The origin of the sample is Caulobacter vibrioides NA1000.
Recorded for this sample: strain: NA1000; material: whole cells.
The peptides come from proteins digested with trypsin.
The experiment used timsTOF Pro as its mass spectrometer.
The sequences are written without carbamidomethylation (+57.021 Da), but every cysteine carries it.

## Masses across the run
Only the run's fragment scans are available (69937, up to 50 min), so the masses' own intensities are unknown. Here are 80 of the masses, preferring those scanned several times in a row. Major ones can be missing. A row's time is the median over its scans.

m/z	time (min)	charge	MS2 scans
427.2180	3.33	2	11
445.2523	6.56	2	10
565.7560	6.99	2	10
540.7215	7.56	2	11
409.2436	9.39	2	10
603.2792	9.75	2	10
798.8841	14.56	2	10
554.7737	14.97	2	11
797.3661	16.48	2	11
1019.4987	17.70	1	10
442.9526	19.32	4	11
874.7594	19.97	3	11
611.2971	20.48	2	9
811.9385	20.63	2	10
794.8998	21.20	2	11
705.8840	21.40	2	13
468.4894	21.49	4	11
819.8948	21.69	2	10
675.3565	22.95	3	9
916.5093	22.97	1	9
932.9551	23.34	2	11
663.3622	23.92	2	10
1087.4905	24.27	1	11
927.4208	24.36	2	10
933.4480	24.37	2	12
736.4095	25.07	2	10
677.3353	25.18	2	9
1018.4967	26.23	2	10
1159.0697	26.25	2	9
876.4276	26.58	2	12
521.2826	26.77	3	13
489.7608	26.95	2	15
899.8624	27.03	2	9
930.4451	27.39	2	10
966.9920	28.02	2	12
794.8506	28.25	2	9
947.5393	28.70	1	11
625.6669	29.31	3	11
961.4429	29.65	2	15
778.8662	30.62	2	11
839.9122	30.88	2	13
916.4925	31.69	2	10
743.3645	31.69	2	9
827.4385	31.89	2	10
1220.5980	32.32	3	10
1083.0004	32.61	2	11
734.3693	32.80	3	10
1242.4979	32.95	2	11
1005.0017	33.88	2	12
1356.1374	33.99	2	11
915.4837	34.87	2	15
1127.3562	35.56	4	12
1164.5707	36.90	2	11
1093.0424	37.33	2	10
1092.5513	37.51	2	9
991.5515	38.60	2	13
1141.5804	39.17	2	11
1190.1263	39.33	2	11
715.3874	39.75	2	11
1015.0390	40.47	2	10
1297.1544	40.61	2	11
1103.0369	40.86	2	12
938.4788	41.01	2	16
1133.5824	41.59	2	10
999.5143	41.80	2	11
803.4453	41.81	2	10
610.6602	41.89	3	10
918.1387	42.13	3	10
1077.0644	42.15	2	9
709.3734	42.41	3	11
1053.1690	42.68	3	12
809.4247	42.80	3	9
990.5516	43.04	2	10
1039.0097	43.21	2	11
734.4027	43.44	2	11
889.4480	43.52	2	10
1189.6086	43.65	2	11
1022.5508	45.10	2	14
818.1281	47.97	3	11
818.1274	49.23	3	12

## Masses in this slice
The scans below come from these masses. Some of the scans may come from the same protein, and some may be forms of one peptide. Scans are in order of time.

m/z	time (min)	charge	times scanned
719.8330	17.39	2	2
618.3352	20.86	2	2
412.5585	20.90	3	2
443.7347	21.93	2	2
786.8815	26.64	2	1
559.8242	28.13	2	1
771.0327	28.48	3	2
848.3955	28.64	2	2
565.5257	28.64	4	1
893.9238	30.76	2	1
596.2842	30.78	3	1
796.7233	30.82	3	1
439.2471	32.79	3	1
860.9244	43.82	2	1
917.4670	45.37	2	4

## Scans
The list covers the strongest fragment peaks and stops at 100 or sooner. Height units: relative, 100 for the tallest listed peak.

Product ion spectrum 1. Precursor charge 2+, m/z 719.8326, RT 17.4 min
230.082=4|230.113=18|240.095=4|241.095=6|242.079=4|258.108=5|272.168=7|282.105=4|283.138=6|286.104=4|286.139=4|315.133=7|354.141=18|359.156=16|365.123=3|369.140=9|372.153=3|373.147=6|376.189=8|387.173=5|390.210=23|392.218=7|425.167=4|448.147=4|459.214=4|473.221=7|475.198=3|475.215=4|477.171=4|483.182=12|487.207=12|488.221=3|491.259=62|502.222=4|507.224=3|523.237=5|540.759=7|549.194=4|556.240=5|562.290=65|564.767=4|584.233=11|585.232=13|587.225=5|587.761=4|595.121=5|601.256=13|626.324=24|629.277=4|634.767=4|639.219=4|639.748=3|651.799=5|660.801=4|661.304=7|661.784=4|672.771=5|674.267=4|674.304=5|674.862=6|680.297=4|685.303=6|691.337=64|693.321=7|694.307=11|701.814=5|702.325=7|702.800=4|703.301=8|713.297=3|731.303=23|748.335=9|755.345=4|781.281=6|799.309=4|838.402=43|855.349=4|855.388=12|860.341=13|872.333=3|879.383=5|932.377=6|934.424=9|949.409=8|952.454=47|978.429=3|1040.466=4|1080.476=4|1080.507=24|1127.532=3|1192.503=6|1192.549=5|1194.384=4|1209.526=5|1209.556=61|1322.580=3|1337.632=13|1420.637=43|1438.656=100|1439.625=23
Matches: {"TQEQNFEATSQR": "99%"}
Source protein: TonB-dependent receptor SucA (CCNA_01194, A0A0H3C7C3)
Identified fragments:
| m/z | ion |
|---|---|
| 230.11 | b2 |
| 258.11 | internal QE |
| 354.14 | internal EQN-18 |
| 359.16 | b3 |
| 372.15 | internal EQN |
| 390.21 | y3 |
| 487.21 | b4 |
| 491.26 | y4 |
| 540.76 | y9^2 |
| 562.29 | y5 |
| 584.23 | b5-17 |
| 601.26 | b5 |
| 660.80 | y11-17^2 |
| 674.30 | y6-17 |
| 691.34 | y6 |
| 731.30 | b6-17 |
| 748.34 | b6 |
| 838.40 | y7 |
| 860.34 | b7-17 |
| 934.42 | y8-18 |
| 952.45 | y8 |
| 1080.51 | y9 |
| 1192.50 | y10-17 |
| 1209.56 | y10 |
| 1337.63 | y11 |
| 1438.66 | p |

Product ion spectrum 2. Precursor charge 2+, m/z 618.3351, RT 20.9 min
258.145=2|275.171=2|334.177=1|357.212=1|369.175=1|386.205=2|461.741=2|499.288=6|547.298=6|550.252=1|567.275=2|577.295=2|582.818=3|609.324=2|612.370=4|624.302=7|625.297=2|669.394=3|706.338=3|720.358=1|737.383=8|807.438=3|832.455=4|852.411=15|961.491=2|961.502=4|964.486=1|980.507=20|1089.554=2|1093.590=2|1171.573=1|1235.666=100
Matches: {"AAIKDIGYEQK": "99%"}
Source protein: Methionine adenosyltransferase (metK, A0A0H3C5U2)
Identified fragments:
| m/z | ion |
|---|---|
| 258.15 | y2-17 |
| 275.17 | y2 |
| 334.18 | internal IGY |
| 357.21 | internal IKD |
| 386.21 | y3-18 |
| 499.29 | b5 |
| 547.30 | y9^2 |
| 550.25 | y4-17 |
| 567.28 | y4 |
| 582.82 | y10^2 |
| 609.32 | p-18^2 |
| 612.37 | b6 |
| 624.30 | y5 |
| 669.39 | b7 |
| 720.36 | y6-17 |
| 737.38 | y6 |
| 832.46 | b8 |
| 852.41 | y7 |
| 961.50 | b9 |
| 980.51 | y8 |
| 1089.55 | b10 |
| 1093.59 | y9 |
| 1235.67 | p |

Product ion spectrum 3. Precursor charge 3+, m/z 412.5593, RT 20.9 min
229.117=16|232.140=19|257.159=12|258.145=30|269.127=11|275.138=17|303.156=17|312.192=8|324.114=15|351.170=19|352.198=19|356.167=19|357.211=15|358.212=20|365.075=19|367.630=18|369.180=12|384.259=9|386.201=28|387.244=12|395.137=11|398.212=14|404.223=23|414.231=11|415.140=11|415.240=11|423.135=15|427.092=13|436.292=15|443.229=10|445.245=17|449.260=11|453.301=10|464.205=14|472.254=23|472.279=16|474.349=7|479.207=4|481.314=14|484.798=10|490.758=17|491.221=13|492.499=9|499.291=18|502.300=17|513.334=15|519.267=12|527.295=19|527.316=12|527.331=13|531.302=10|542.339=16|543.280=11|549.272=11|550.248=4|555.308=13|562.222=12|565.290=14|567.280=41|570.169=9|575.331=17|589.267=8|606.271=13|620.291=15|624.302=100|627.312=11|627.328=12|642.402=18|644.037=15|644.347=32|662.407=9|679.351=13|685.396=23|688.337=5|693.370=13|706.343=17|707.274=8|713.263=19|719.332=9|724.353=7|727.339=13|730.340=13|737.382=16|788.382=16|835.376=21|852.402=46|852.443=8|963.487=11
Same neutral mass as scan 2, at another charge and at about the same time. Recurring here: that scan's b5, y4, y5, y6 and y7.
Matches: {"AAIKDIGYEQK": "99%"}
Source protein: Methionine adenosyltransferase (metK, A0A0H3C5U2)
Identified fragments:
| m/z | ion |
|---|---|
| 257.16 | y2-18 |
| 258.15 | y2-17 |
| 275.14 | y4-18^2 |
| 357.21 | internal IKD |
| 384.26 | b4 |
| 386.20 | y3-18 |
| 472.25 | b9-18^2 |
| 490.76 | y8^2 |
| 499.29 | b5 |
| 549.27 | y4-18 |
| 550.25 | y4-17 |
| 567.28 | y4 |
| 624.30 | y5 |
| 737.38 | y6 |
| 835.38 | y7-17 |
| 852.40 | y7 |
| 963.49 | y8-17 |

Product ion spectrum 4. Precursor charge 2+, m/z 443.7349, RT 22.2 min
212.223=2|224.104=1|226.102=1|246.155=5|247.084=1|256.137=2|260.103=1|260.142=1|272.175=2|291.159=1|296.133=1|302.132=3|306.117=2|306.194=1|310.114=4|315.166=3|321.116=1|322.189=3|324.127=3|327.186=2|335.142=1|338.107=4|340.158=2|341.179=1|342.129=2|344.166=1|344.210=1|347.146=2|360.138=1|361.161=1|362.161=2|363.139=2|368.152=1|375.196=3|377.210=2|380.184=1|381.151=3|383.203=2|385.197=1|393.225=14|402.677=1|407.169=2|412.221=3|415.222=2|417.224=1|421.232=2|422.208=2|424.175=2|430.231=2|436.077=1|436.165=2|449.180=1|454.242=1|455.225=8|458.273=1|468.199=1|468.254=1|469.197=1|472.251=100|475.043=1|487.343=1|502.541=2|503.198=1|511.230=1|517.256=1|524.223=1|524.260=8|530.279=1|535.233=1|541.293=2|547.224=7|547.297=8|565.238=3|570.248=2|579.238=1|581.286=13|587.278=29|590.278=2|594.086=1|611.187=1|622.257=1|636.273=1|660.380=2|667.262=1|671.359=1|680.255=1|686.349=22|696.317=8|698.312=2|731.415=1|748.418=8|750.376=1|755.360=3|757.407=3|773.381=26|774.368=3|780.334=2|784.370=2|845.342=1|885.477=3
Matches: {"LSVDPEAR": "99%"}
Source protein: Methionine adenosyltransferase (metK, A0A0H3C5U2)
Identified fragments:
| m/z | ion |
|---|---|
| 246.16 | y2 |
| 302.13 | internal SVD |
| 342.13 | internal DPE |
| 375.20 | y3 |
| 415.22 | b4 |
| 454.24 | y4-18 |
| 455.23 | y4-17 |
| 472.25 | y4 |
| 570.25 | y5-17 |
| 587.28 | y5 |
| 686.35 | y6 |
| 755.36 | y7-18 |
| 773.38 | y7 |

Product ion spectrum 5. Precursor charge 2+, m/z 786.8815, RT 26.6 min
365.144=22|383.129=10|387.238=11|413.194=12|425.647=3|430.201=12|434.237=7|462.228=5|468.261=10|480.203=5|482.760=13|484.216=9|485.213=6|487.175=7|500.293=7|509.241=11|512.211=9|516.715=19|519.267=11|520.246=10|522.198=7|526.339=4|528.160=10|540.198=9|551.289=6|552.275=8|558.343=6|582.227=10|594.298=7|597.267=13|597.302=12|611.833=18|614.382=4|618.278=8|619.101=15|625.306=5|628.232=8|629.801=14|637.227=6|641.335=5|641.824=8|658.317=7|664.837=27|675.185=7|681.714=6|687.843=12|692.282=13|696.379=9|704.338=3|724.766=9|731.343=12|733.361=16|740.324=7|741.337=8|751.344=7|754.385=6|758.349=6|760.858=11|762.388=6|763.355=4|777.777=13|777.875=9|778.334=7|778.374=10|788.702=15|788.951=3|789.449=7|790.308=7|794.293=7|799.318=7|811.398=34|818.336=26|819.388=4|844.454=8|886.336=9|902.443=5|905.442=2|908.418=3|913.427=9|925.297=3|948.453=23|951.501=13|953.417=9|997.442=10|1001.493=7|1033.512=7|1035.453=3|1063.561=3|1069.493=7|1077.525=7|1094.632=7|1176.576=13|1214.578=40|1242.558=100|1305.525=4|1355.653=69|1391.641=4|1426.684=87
Matches: {"YSNFLHGQSAHIAQ": "99%"}
Source protein: Methionine adenosyltransferase (metK, A0A0H3C5U2)
Identified fragments:
| m/z | ion |
|---|---|
| 365.14 | b3 |
| 468.26 | y4 |
| 484.22 | a4 |
| 512.21 | b4 |
| 597.30 | a5 |
| 625.31 | b5 |
| 754.39 | y7 |
| 777.88 | p-18^2 |
| 778.37 | p-17^2 |
| 811.40 | y8 |
| 819.39 | b7 |
| 948.45 | y9 |
| 1242.56 | b11 |
| 1355.65 | b12 |
| 1426.68 | b13 |

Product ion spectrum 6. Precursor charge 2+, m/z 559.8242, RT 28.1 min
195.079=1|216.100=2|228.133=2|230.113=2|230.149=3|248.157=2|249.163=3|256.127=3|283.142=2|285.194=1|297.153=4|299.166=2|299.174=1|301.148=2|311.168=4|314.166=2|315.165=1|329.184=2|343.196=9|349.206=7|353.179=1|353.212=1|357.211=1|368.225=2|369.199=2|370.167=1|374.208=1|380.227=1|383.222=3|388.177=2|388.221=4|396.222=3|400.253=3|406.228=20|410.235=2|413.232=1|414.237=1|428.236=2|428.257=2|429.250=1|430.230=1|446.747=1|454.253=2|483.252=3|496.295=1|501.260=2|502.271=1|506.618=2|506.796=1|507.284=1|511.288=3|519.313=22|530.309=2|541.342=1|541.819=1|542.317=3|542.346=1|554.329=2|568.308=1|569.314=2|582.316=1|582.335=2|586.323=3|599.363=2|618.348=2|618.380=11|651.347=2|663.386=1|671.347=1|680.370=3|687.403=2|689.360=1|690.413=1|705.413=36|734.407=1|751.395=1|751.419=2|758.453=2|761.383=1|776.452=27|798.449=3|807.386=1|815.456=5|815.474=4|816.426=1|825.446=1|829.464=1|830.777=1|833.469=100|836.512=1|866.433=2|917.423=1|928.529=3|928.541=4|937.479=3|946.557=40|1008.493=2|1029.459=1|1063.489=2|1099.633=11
Matches: {"ATIGASVIGTTK": "99%"}
Source protein: TonB-dependent receptor SucA (CCNA_01194, A0A0H3C7C3)
Identified fragments:
| m/z | ion |
|---|---|
| 230.15 | y2-18 |
| 248.16 | y2 |
| 315.17 | internal GASV |
| 343.20 | b4 |
| 349.21 | y3 |
| 353.21 | y7^2 |
| 357.21 | internal SVIG |
| 388.22 | y4-18 |
| 396.22 | b5-18 |
| 406.23 | y4 |
| 414.24 | b5 |
| 483.25 | b6-18 |
| 501.26 | b6 |
| 519.31 | y5 |
| 582.32 | b7-18 |
| 618.38 | y6 |
| 687.40 | y7-18 |
| 705.41 | y7 |
| 758.45 | y8-18 |
| 776.45 | y8 |
| 815.46 | y9-18 |
| 833.47 | y9 |
| 928.54 | y10-18 |
| 946.56 | y10 |

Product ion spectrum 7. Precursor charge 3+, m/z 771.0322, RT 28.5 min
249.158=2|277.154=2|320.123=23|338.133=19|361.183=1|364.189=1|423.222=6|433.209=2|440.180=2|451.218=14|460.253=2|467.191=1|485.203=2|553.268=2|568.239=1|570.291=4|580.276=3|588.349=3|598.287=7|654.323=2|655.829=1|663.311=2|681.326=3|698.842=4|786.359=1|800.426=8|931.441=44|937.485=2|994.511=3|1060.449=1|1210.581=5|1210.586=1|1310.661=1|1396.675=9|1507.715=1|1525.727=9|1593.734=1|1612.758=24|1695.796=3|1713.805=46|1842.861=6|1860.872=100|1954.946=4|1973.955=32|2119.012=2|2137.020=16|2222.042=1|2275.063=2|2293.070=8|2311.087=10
Matches: {"SSYIFTSESVSEGHPDKVADR": "99%"}
Source protein: Methionine adenosyltransferase (metK, A0A0H3C5U2)
Identified fragments:
| m/z | ion |
|---|---|
| 249.16 | internal YI-28 |
| 277.15 | internal YI |
| 320.12 | b3-18 |
| 338.13 | b3 |
| 361.18 | y3 |
| 364.19 | internal SYI |
| 423.22 | a4 |
| 433.21 | b4-18 |
| 451.22 | b4 |
| 460.25 | y4 |
| 553.27 | y10-18^2 |
| 570.29 | a5 |
| 580.28 | b5-18 |
| 588.35 | y5 |
| 598.29 | b5 |
| 681.33 | b6-18 |
| 698.84 | y13^2 |
| 800.43 | y7 |
| 937.49 | y8 |
| 994.51 | y9 |
| 1210.58 | y11 |
| 1396.68 | y13 |
| 1507.72 | y14-18 |
| 1525.73 | y14 |
| 1612.76 | y15 |
| 1695.80 | y16-18 |
| 1713.81 | y16 |
| 1842.86 | y17-18 |
| 1860.87 | y17 |
| 1973.96 | y18 |
| 2119.01 | y19-18 |
| 2137.02 | y19 |
| 2311.09 | p |

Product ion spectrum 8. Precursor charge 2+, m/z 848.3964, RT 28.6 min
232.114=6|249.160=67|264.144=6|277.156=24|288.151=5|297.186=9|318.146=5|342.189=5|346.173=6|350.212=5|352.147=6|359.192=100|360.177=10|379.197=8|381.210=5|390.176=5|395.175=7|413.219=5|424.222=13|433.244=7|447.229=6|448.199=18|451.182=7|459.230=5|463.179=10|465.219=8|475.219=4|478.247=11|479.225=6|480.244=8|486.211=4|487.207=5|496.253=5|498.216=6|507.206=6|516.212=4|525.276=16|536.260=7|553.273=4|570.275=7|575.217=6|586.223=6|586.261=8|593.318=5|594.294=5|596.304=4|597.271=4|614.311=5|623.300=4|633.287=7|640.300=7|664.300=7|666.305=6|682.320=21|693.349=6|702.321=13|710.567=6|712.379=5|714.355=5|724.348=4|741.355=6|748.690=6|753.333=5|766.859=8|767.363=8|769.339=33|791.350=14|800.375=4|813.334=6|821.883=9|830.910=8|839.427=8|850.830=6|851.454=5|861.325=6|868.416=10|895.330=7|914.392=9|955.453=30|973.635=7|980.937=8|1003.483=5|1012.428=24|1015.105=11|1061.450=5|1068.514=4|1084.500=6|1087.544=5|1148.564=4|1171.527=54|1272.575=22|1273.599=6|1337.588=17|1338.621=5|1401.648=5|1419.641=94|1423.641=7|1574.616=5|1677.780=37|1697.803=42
Matches: {"YIFTSESVSEGHPDK": "99%"}
Source protein: Methionine adenosyltransferase (metK, A0A0H3C5U2)
Identified fragments:
| m/z | ion |
|---|---|
| 249.16 | a2 |
| 277.16 | b2 |
| 359.19 | y3 |
| 424.22 | b3 |
| 478.25 | y4-18 |
| 479.23 | y4-17 |
| 496.25 | y4 |
| 525.28 | b4 |
| 553.27 | y5 |
| 586.26 | y11^2 |
| 594.29 | b5-18 |
| 664.30 | y6-18 |
| 682.32 | y6 |
| 741.36 | b6 |
| 766.86 | y14^2 |
| 767.36 | y14^2 iso1 |
| 769.34 | y7 |
| 868.42 | y8 |
| 955.45 | y9 |
| 1084.50 | y10 |
| 1171.53 | y11 |
| 1272.58 | y12 |
| 1337.59 | b12 |
| 1401.65 | y13-18 |
| 1419.64 | y13 |

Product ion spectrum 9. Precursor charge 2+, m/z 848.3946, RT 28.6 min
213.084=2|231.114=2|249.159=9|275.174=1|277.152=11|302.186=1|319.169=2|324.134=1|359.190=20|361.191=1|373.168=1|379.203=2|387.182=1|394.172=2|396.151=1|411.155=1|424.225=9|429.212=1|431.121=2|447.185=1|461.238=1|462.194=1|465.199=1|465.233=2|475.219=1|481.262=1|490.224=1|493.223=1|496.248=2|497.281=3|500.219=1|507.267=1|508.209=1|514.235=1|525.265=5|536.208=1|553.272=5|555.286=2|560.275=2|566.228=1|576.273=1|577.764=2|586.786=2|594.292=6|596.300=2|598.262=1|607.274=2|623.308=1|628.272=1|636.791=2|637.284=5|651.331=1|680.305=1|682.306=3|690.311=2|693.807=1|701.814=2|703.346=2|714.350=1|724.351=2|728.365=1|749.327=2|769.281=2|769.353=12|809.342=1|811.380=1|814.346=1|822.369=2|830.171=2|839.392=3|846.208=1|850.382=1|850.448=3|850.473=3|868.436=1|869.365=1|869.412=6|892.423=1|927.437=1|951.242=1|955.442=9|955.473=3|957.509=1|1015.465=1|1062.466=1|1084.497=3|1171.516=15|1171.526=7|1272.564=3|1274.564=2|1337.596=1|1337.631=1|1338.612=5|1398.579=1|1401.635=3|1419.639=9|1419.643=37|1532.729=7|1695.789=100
Same precursor as scan 8 and at about the same time. The peaks in common include that scan's y5, y6, y7, y9, y10, y11, y12 and y13.
Matches: {"YIFTSESVSEGHPDK": "99%"}
Source protein: Methionine adenosyltransferase (metK, A0A0H3C5U2)
Identified fragments:
| m/z | ion |
|---|---|
| 249.16 | a2 |
| 277.15 | b2 |
| 359.19 | y3 |
| 373.17 | internal VSEG |
| 424.23 | b3 |
| 465.20 | internal FTSE |
| 496.25 | y4 |
| 507.27 | b4-18 |
| 525.27 | b4 |
| 553.27 | y5 |
| 594.29 | b5-18 |
| 628.27 | y12-17^2 |
| 636.79 | y12^2 |
| 682.31 | y6 |
| 701.81 | y13-17^2 |
| 769.35 | y7 |
| 839.39 | p-18^2 |
| 927.44 | b8 |
| 955.44 | y9 |
| 1084.50 | y10 |
| 1171.53 | y11 |
| 1272.56 | y12 |
| 1337.60 | b12 |
| 1401.64 | y13-18 |
| 1419.64 | y13 |
| 1532.73 | y14 |
| 1695.79 | p |

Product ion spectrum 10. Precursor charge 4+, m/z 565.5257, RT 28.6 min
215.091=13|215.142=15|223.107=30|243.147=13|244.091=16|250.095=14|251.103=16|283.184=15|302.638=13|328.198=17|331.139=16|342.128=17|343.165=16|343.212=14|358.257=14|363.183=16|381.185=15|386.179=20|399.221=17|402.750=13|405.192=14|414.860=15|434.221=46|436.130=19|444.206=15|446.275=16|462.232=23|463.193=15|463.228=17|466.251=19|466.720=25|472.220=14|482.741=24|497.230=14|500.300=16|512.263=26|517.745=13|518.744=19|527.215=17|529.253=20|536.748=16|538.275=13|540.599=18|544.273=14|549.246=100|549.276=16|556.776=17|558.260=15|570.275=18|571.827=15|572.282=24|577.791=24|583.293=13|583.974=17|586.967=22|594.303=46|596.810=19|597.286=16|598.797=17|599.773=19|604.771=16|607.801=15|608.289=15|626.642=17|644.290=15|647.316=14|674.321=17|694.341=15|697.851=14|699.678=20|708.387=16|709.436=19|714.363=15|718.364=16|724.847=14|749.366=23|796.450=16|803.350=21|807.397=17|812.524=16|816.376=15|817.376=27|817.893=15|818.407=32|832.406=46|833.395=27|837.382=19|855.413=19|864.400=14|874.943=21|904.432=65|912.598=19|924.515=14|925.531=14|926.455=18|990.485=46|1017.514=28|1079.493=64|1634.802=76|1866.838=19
Matches: {"YSNFLHGQSAHIAQGVDATDK": "99%"}
Source protein: Methionine adenosyltransferase (metK, A0A0H3C5U2)
Identified fragments:
| m/z | ion |
|---|---|
| 223.11 | a2 |
| 251.10 | b2 |
| 363.18 | y3 |
| 414.86 | b11^3 |
| 434.22 | y4 |
| 444.21 | y9-17^2 |
| 462.23 | internal SNFL |
| 512.26 | internal NFLH |
| 517.75 | b9^2 |
| 549.25 | y5 |
| 577.79 | y11^2 |
| 583.29 | y17^3 |
| 749.37 | y15^2 |
| 816.38 | y8-17 |
| 817.89 | y16^2 |
| 833.40 | y8 |
| 904.43 | y9 |
| 1017.51 | y10 |
| 1634.80 | y16 |

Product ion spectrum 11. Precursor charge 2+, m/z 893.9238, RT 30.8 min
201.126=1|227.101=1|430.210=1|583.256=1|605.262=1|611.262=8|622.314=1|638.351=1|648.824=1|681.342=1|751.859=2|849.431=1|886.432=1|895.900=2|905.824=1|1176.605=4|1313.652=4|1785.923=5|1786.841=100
Matches: {"VADGMHPDTLQFGAEAK": "60%"}
Source protein: TonB-dependent receptor SucA (CCNA_01194, A0A0H3C7C3), if the peptide is right
Identified fragments:
| m/z | ion |
|---|---|
| 201.13 | y2-17 |
| 611.26 | b6 |
| 622.31 | y6 |
| 648.82 | y12-17^2 |
| 1176.61 | y11 |
| 1313.65 | y12 |
| 1786.84 | p |

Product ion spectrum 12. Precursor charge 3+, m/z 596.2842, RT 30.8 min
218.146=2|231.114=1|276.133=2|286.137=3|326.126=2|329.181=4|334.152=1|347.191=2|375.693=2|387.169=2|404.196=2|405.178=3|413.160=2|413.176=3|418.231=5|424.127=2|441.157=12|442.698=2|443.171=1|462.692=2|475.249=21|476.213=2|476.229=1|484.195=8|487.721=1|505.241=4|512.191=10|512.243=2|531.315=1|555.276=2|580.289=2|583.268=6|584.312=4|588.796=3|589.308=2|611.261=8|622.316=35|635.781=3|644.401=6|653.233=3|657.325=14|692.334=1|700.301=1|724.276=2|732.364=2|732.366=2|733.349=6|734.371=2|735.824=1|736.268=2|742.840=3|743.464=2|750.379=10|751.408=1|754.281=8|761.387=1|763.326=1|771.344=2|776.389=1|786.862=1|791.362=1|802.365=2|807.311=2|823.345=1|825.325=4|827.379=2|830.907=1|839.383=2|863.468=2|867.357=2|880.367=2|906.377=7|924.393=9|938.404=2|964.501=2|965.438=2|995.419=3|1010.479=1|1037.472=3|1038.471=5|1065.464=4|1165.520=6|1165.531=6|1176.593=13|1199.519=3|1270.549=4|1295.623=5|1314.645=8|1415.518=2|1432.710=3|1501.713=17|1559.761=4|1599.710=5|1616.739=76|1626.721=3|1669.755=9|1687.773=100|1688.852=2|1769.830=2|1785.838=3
Matches: {"VADGMHPDTLQFGAEAK": "99%"}
Source protein: TonB-dependent receptor SucA (CCNA_01194, A0A0H3C7C3)
Identified fragments:
| m/z | ion |
|---|---|
| 218.15 | y2 |
| 276.13 | internal QF |
| 286.14 | b3 |
| 326.13 | internal GMH |
| 329.18 | y3-18 |
| 347.19 | y3 |
| 375.69 | y7^2 |
| 404.20 | internal QFGA |
| 405.18 | internal FGAE |
| 418.23 | y4 |
| 441.16 | internal DGMH |
| 462.69 | b9^2 |
| 475.25 | y5 |
| 555.28 | internal PDTLQ |
| 580.29 | y11-17^2 |
| 583.27 | b11^2 |
| 588.80 | y11^2 |
| 611.26 | b6 |
| 622.32 | y6 |
| 657.33 | y12^2 |
| 732.37 | y7-18 |
| 733.35 | y7-17 |
| 742.84 | y14-17^2 |
| 750.38 | y7 |
| 823.35 | b8 |
| 863.47 | y8 |
| 906.38 | b9-18 |
| 924.39 | b9 |
| 964.50 | y9 |
| 1037.47 | b10 |
| 1165.53 | b11 |
| 1176.59 | y11 |
| 1295.62 | y12-18 |
| 1501.71 | y14 |
| 1599.71 | y15-17 |
| 1616.74 | y15 |
| 1669.76 | y16-18 |
| 1687.77 | y16 |

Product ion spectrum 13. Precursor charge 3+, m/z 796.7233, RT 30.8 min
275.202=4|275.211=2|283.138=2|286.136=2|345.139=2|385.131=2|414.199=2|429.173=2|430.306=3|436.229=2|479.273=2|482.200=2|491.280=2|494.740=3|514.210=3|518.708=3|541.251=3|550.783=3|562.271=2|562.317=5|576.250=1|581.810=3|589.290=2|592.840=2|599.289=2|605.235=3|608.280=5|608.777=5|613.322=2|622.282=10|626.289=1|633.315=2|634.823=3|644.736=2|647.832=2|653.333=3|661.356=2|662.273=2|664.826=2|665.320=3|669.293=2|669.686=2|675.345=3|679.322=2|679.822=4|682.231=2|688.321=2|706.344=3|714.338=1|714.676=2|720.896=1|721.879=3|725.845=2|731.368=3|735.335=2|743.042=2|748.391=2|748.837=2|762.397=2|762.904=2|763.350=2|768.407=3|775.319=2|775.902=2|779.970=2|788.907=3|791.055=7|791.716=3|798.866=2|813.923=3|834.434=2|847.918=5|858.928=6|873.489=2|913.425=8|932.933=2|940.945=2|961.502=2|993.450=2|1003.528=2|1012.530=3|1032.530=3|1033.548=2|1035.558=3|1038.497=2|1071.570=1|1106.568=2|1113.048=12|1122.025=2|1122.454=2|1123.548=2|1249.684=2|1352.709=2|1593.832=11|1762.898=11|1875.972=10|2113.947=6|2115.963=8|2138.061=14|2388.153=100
Matches: {"YSN[Deamidated]FLHGQSAHIAQGVDATDKK": "90%"}
Source protein: Methionine adenosyltransferase (metK, A0A0H3C5U2)
Identified fragments:
| m/z | ion |
|---|---|
| 275.21 | y2 |
| 436.23 | internal LHGQ |
| 491.28 | y4 |
| 562.32 | y5 |
| 608.28 | b5-18 |
| 622.28 | b11^2 |
| 626.29 | b5 |
| 714.34 | b13^2 |
| 763.35 | b6 |
| 775.90 | y15-18^2 |
| 791.06 | p-17^3 |
| 940.95 | b18-17^2 |
| 961.50 | y9 |
| 1032.53 | y10 |
| 1113.05 | y21^2 |
| 1762.90 | y17 |
| 1875.97 | y18 |
| 2113.95 | b20 |
| 2138.06 | y20 |
| 2388.15 | p |

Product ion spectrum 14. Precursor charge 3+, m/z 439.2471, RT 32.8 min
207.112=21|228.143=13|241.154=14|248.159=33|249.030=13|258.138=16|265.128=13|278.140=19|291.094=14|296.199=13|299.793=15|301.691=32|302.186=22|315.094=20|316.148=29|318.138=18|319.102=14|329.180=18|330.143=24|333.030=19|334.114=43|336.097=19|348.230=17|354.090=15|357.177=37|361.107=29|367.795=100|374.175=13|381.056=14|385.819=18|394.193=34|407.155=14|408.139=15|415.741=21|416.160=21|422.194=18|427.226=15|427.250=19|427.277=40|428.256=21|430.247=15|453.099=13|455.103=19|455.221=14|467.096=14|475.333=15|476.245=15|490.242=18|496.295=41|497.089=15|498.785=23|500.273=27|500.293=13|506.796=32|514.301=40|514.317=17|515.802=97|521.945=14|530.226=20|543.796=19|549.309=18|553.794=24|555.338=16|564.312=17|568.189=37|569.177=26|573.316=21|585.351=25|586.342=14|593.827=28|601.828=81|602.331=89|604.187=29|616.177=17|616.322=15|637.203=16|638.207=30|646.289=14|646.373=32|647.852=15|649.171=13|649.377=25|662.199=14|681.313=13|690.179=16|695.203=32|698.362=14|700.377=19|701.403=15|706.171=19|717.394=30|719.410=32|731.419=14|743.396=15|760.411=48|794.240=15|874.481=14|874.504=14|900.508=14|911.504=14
Matches: {"IGDLSLDASLRR": "99%"}
Source protein: TonB-dependent receptor SucA (CCNA_01194, A0A0H3C7C3)
Identified fragments:
| m/z | ion |
|---|---|
| 301.69 | y5^2 |
| 415.74 | y7^2 |
| 427.28 | y3-17 |
| 506.80 | y9-18^2 |
| 514.32 | y4-17 |
| 515.80 | y9^2 |
| 564.31 | y10-18^2 |
| 573.32 | y10^2 |
| 585.35 | y5-17 |
| 601.83 | y11^2 |
| 602.33 | y11^2 iso1 |
| 700.38 | y6-17 |
| 717.39 | y6 |
| 900.51 | y8-17 |

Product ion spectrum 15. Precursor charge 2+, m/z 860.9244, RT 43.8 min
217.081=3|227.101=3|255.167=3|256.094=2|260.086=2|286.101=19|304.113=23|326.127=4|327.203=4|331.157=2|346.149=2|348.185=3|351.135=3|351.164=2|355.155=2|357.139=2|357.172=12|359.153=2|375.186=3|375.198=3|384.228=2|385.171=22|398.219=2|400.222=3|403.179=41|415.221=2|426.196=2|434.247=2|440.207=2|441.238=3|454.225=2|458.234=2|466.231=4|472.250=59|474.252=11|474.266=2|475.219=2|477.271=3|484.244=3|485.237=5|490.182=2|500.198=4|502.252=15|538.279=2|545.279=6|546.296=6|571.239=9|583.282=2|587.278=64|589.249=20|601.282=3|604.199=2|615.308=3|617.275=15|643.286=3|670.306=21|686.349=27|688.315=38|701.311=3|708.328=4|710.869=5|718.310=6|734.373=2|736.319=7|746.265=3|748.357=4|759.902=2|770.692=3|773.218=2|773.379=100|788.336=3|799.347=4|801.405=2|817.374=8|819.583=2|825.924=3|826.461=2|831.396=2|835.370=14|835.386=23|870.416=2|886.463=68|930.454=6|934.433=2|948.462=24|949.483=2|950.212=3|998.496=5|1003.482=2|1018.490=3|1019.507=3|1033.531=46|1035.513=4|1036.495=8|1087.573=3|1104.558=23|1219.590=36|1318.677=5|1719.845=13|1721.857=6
Compared with scan 4, the neutral mass is about 834.38 Da heavier. Recurring here: scan 4's y3, y4, y5, y6 and y7.
Matches: {"SDTVVDAFLSVDPEAR": "99%"}
Source protein: Methionine adenosyltransferase (metK, A0A0H3C5U2)
Identified fragments:
| m/z | ion |
|---|---|
| 217.08 | internal DT |
| 227.10 | internal PE |
| 286.10 | b3-18 |
| 304.11 | b3 |
| 375.19 | a4 |
| 375.20 | y3 |
| 385.17 | b4-18 |
| 403.18 | b4 |
| 415.22 | internal DTVV |
| 472.25 | y4 |
| 484.24 | b5-18 |
| 502.25 | b5 |
| 587.28 | y5 |
| 617.28 | b6 |
| 670.31 | b7-18 |
| 686.35 | y6 |
| 688.32 | b7 |
| 759.90 | y14^2 |
| 773.38 | y7 |
| 817.37 | b8-18 |
| 835.39 | b8 |
| 886.46 | y8 |
| 930.45 | b9-18 |
| 948.46 | b9 |
| 1033.53 | y9 |
| 1035.51 | b10 |
| 1104.56 | y10 |
| 1219.59 | y11 |
| 1318.68 | y12 |

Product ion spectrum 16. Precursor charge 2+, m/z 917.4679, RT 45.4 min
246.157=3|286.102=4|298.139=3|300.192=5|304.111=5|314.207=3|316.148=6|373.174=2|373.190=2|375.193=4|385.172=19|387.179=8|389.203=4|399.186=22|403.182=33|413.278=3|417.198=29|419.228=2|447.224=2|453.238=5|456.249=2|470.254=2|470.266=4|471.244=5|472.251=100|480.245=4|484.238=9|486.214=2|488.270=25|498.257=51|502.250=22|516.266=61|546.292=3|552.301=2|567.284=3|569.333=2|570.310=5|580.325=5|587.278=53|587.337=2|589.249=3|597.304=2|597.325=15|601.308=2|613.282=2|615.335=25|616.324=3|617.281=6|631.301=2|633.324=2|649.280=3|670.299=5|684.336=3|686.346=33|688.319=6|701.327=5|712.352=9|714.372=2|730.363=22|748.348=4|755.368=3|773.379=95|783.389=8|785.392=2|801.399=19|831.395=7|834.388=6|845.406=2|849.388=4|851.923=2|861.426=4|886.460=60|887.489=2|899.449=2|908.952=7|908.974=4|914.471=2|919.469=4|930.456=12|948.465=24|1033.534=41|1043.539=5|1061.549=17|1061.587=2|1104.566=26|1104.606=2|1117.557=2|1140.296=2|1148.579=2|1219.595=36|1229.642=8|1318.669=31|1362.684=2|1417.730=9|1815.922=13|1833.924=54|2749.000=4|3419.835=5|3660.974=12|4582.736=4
Compared with scan 15, this peptide measures about 113.09 Da heavier. Shared peaks include that scan's y5, y6, y7, y8, y9, y10, y11 and y12. Moved by the same mass: scan 15's b3 to 417.20 (b4 here), b4 to 516.27 (b5 here), b5 to 615.34 (b6 here), b6 to 730.36 (b7 here), b7 to 801.40 (b8 here).
Matches: {"ISDTVVDAFLSVDPEAR": "99%"}
Source protein: Methionine adenosyltransferase (metK, A0A0H3C5U2)
Identified fragments:
| m/z | ion |
|---|---|
| 246.16 | y2 |
| 298.14 | b3-18 |
| 300.19 | internal TVV |
| 316.15 | b3 |
| 389.20 | a4 |
| 399.19 | b4-18 |
| 403.18 | internal SDTV |
| 417.20 | b4 |
| 419.23 | internal AFLS |
| 447.22 | internal DAFL |
| 472.25 | y4 |
| 488.27 | a5 |
| 498.26 | b5-18 |
| 516.27 | b5 |
| 587.28 | y5 |
| 587.34 | a6 |
| 597.33 | b6-18 |
| 615.34 | b6 |
| 686.35 | y6 |
| 712.35 | b7-18 |
| 730.36 | b7 |
| 755.37 | y7-18 |
| 773.38 | y7 |
| 783.39 | b8-18 |
| 801.40 | b8 |
| 851.92 | y16-18^2 |
| 886.46 | y8 |
| 908.95 | p-17^2 |
| 930.46 | b9-18 |
| 948.47 | b9 |
| 1033.53 | y9 |
| 1043.54 | b10-18 |
| 1061.55 | b10 |
| 1104.57 | y10 |
| 1148.58 | b11 |
| 1219.60 | y11 |
| 1229.64 | b12-18 |
| 1318.67 | y12 |
| 1362.68 | b13 |
| 1417.73 | y13 |
| 1833.92 | p |

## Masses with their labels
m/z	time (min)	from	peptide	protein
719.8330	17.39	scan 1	TQEQNFEATSQR	TonB-dependent receptor SucA (A0A0H3C7C3)
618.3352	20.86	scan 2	AAIKDIGYEQK	metK
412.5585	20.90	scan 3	AAIKDIGYEQK	metK
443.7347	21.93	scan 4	LSVDPEAR	metK
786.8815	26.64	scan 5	YSNFLHGQSAHIAQ	metK
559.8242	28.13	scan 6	ATIGASVIGTTK	TonB-dependent receptor SucA (A0A0H3C7C3)
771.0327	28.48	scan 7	SSYIFTSESVSEGHPDKVADR	metK
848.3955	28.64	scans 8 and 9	YIFTSESVSEGHPDK	metK
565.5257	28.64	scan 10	YSNFLHGQSAHIAQGVDATDK	metK
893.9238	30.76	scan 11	VADGMHPDTLQFGAEAK (uncertain)	TonB-dependent receptor SucA (A0A0H3C7C3), if the peptide is right
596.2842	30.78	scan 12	VADGMHPDTLQFGAEAK	TonB-dependent receptor SucA (A0A0H3C7C3)
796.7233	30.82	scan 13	YSN[Deamidated]FLHGQSAHIAQGVDATDKK	metK
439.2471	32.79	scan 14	IGDLSLDASLRR	TonB-dependent receptor SucA (A0A0H3C7C3)
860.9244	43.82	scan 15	SDTVVDAFLSVDPEAR	metK
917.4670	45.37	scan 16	ISDTVVDAFLSVDPEAR	metK

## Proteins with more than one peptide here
- Scans 1, 6, 12 and 14: 4 peptides of TonB-dependent receptor SucA (CCNA_01194, A0A0H3C7C3). These scans cover residues 310-326, 511-522, 648-659 and 728-739 of its 817 residues. Scan 11 may belong here too.
- Scans 2, 3, 4, 5, 7, 8, 9, 10, 13, 15 and 16: 9 peptides of Methionine adenosyltransferase (metK, A0A0H3C5U2). These scans cover residues 4-41, 88-98 and 107-128 of its 407 residues.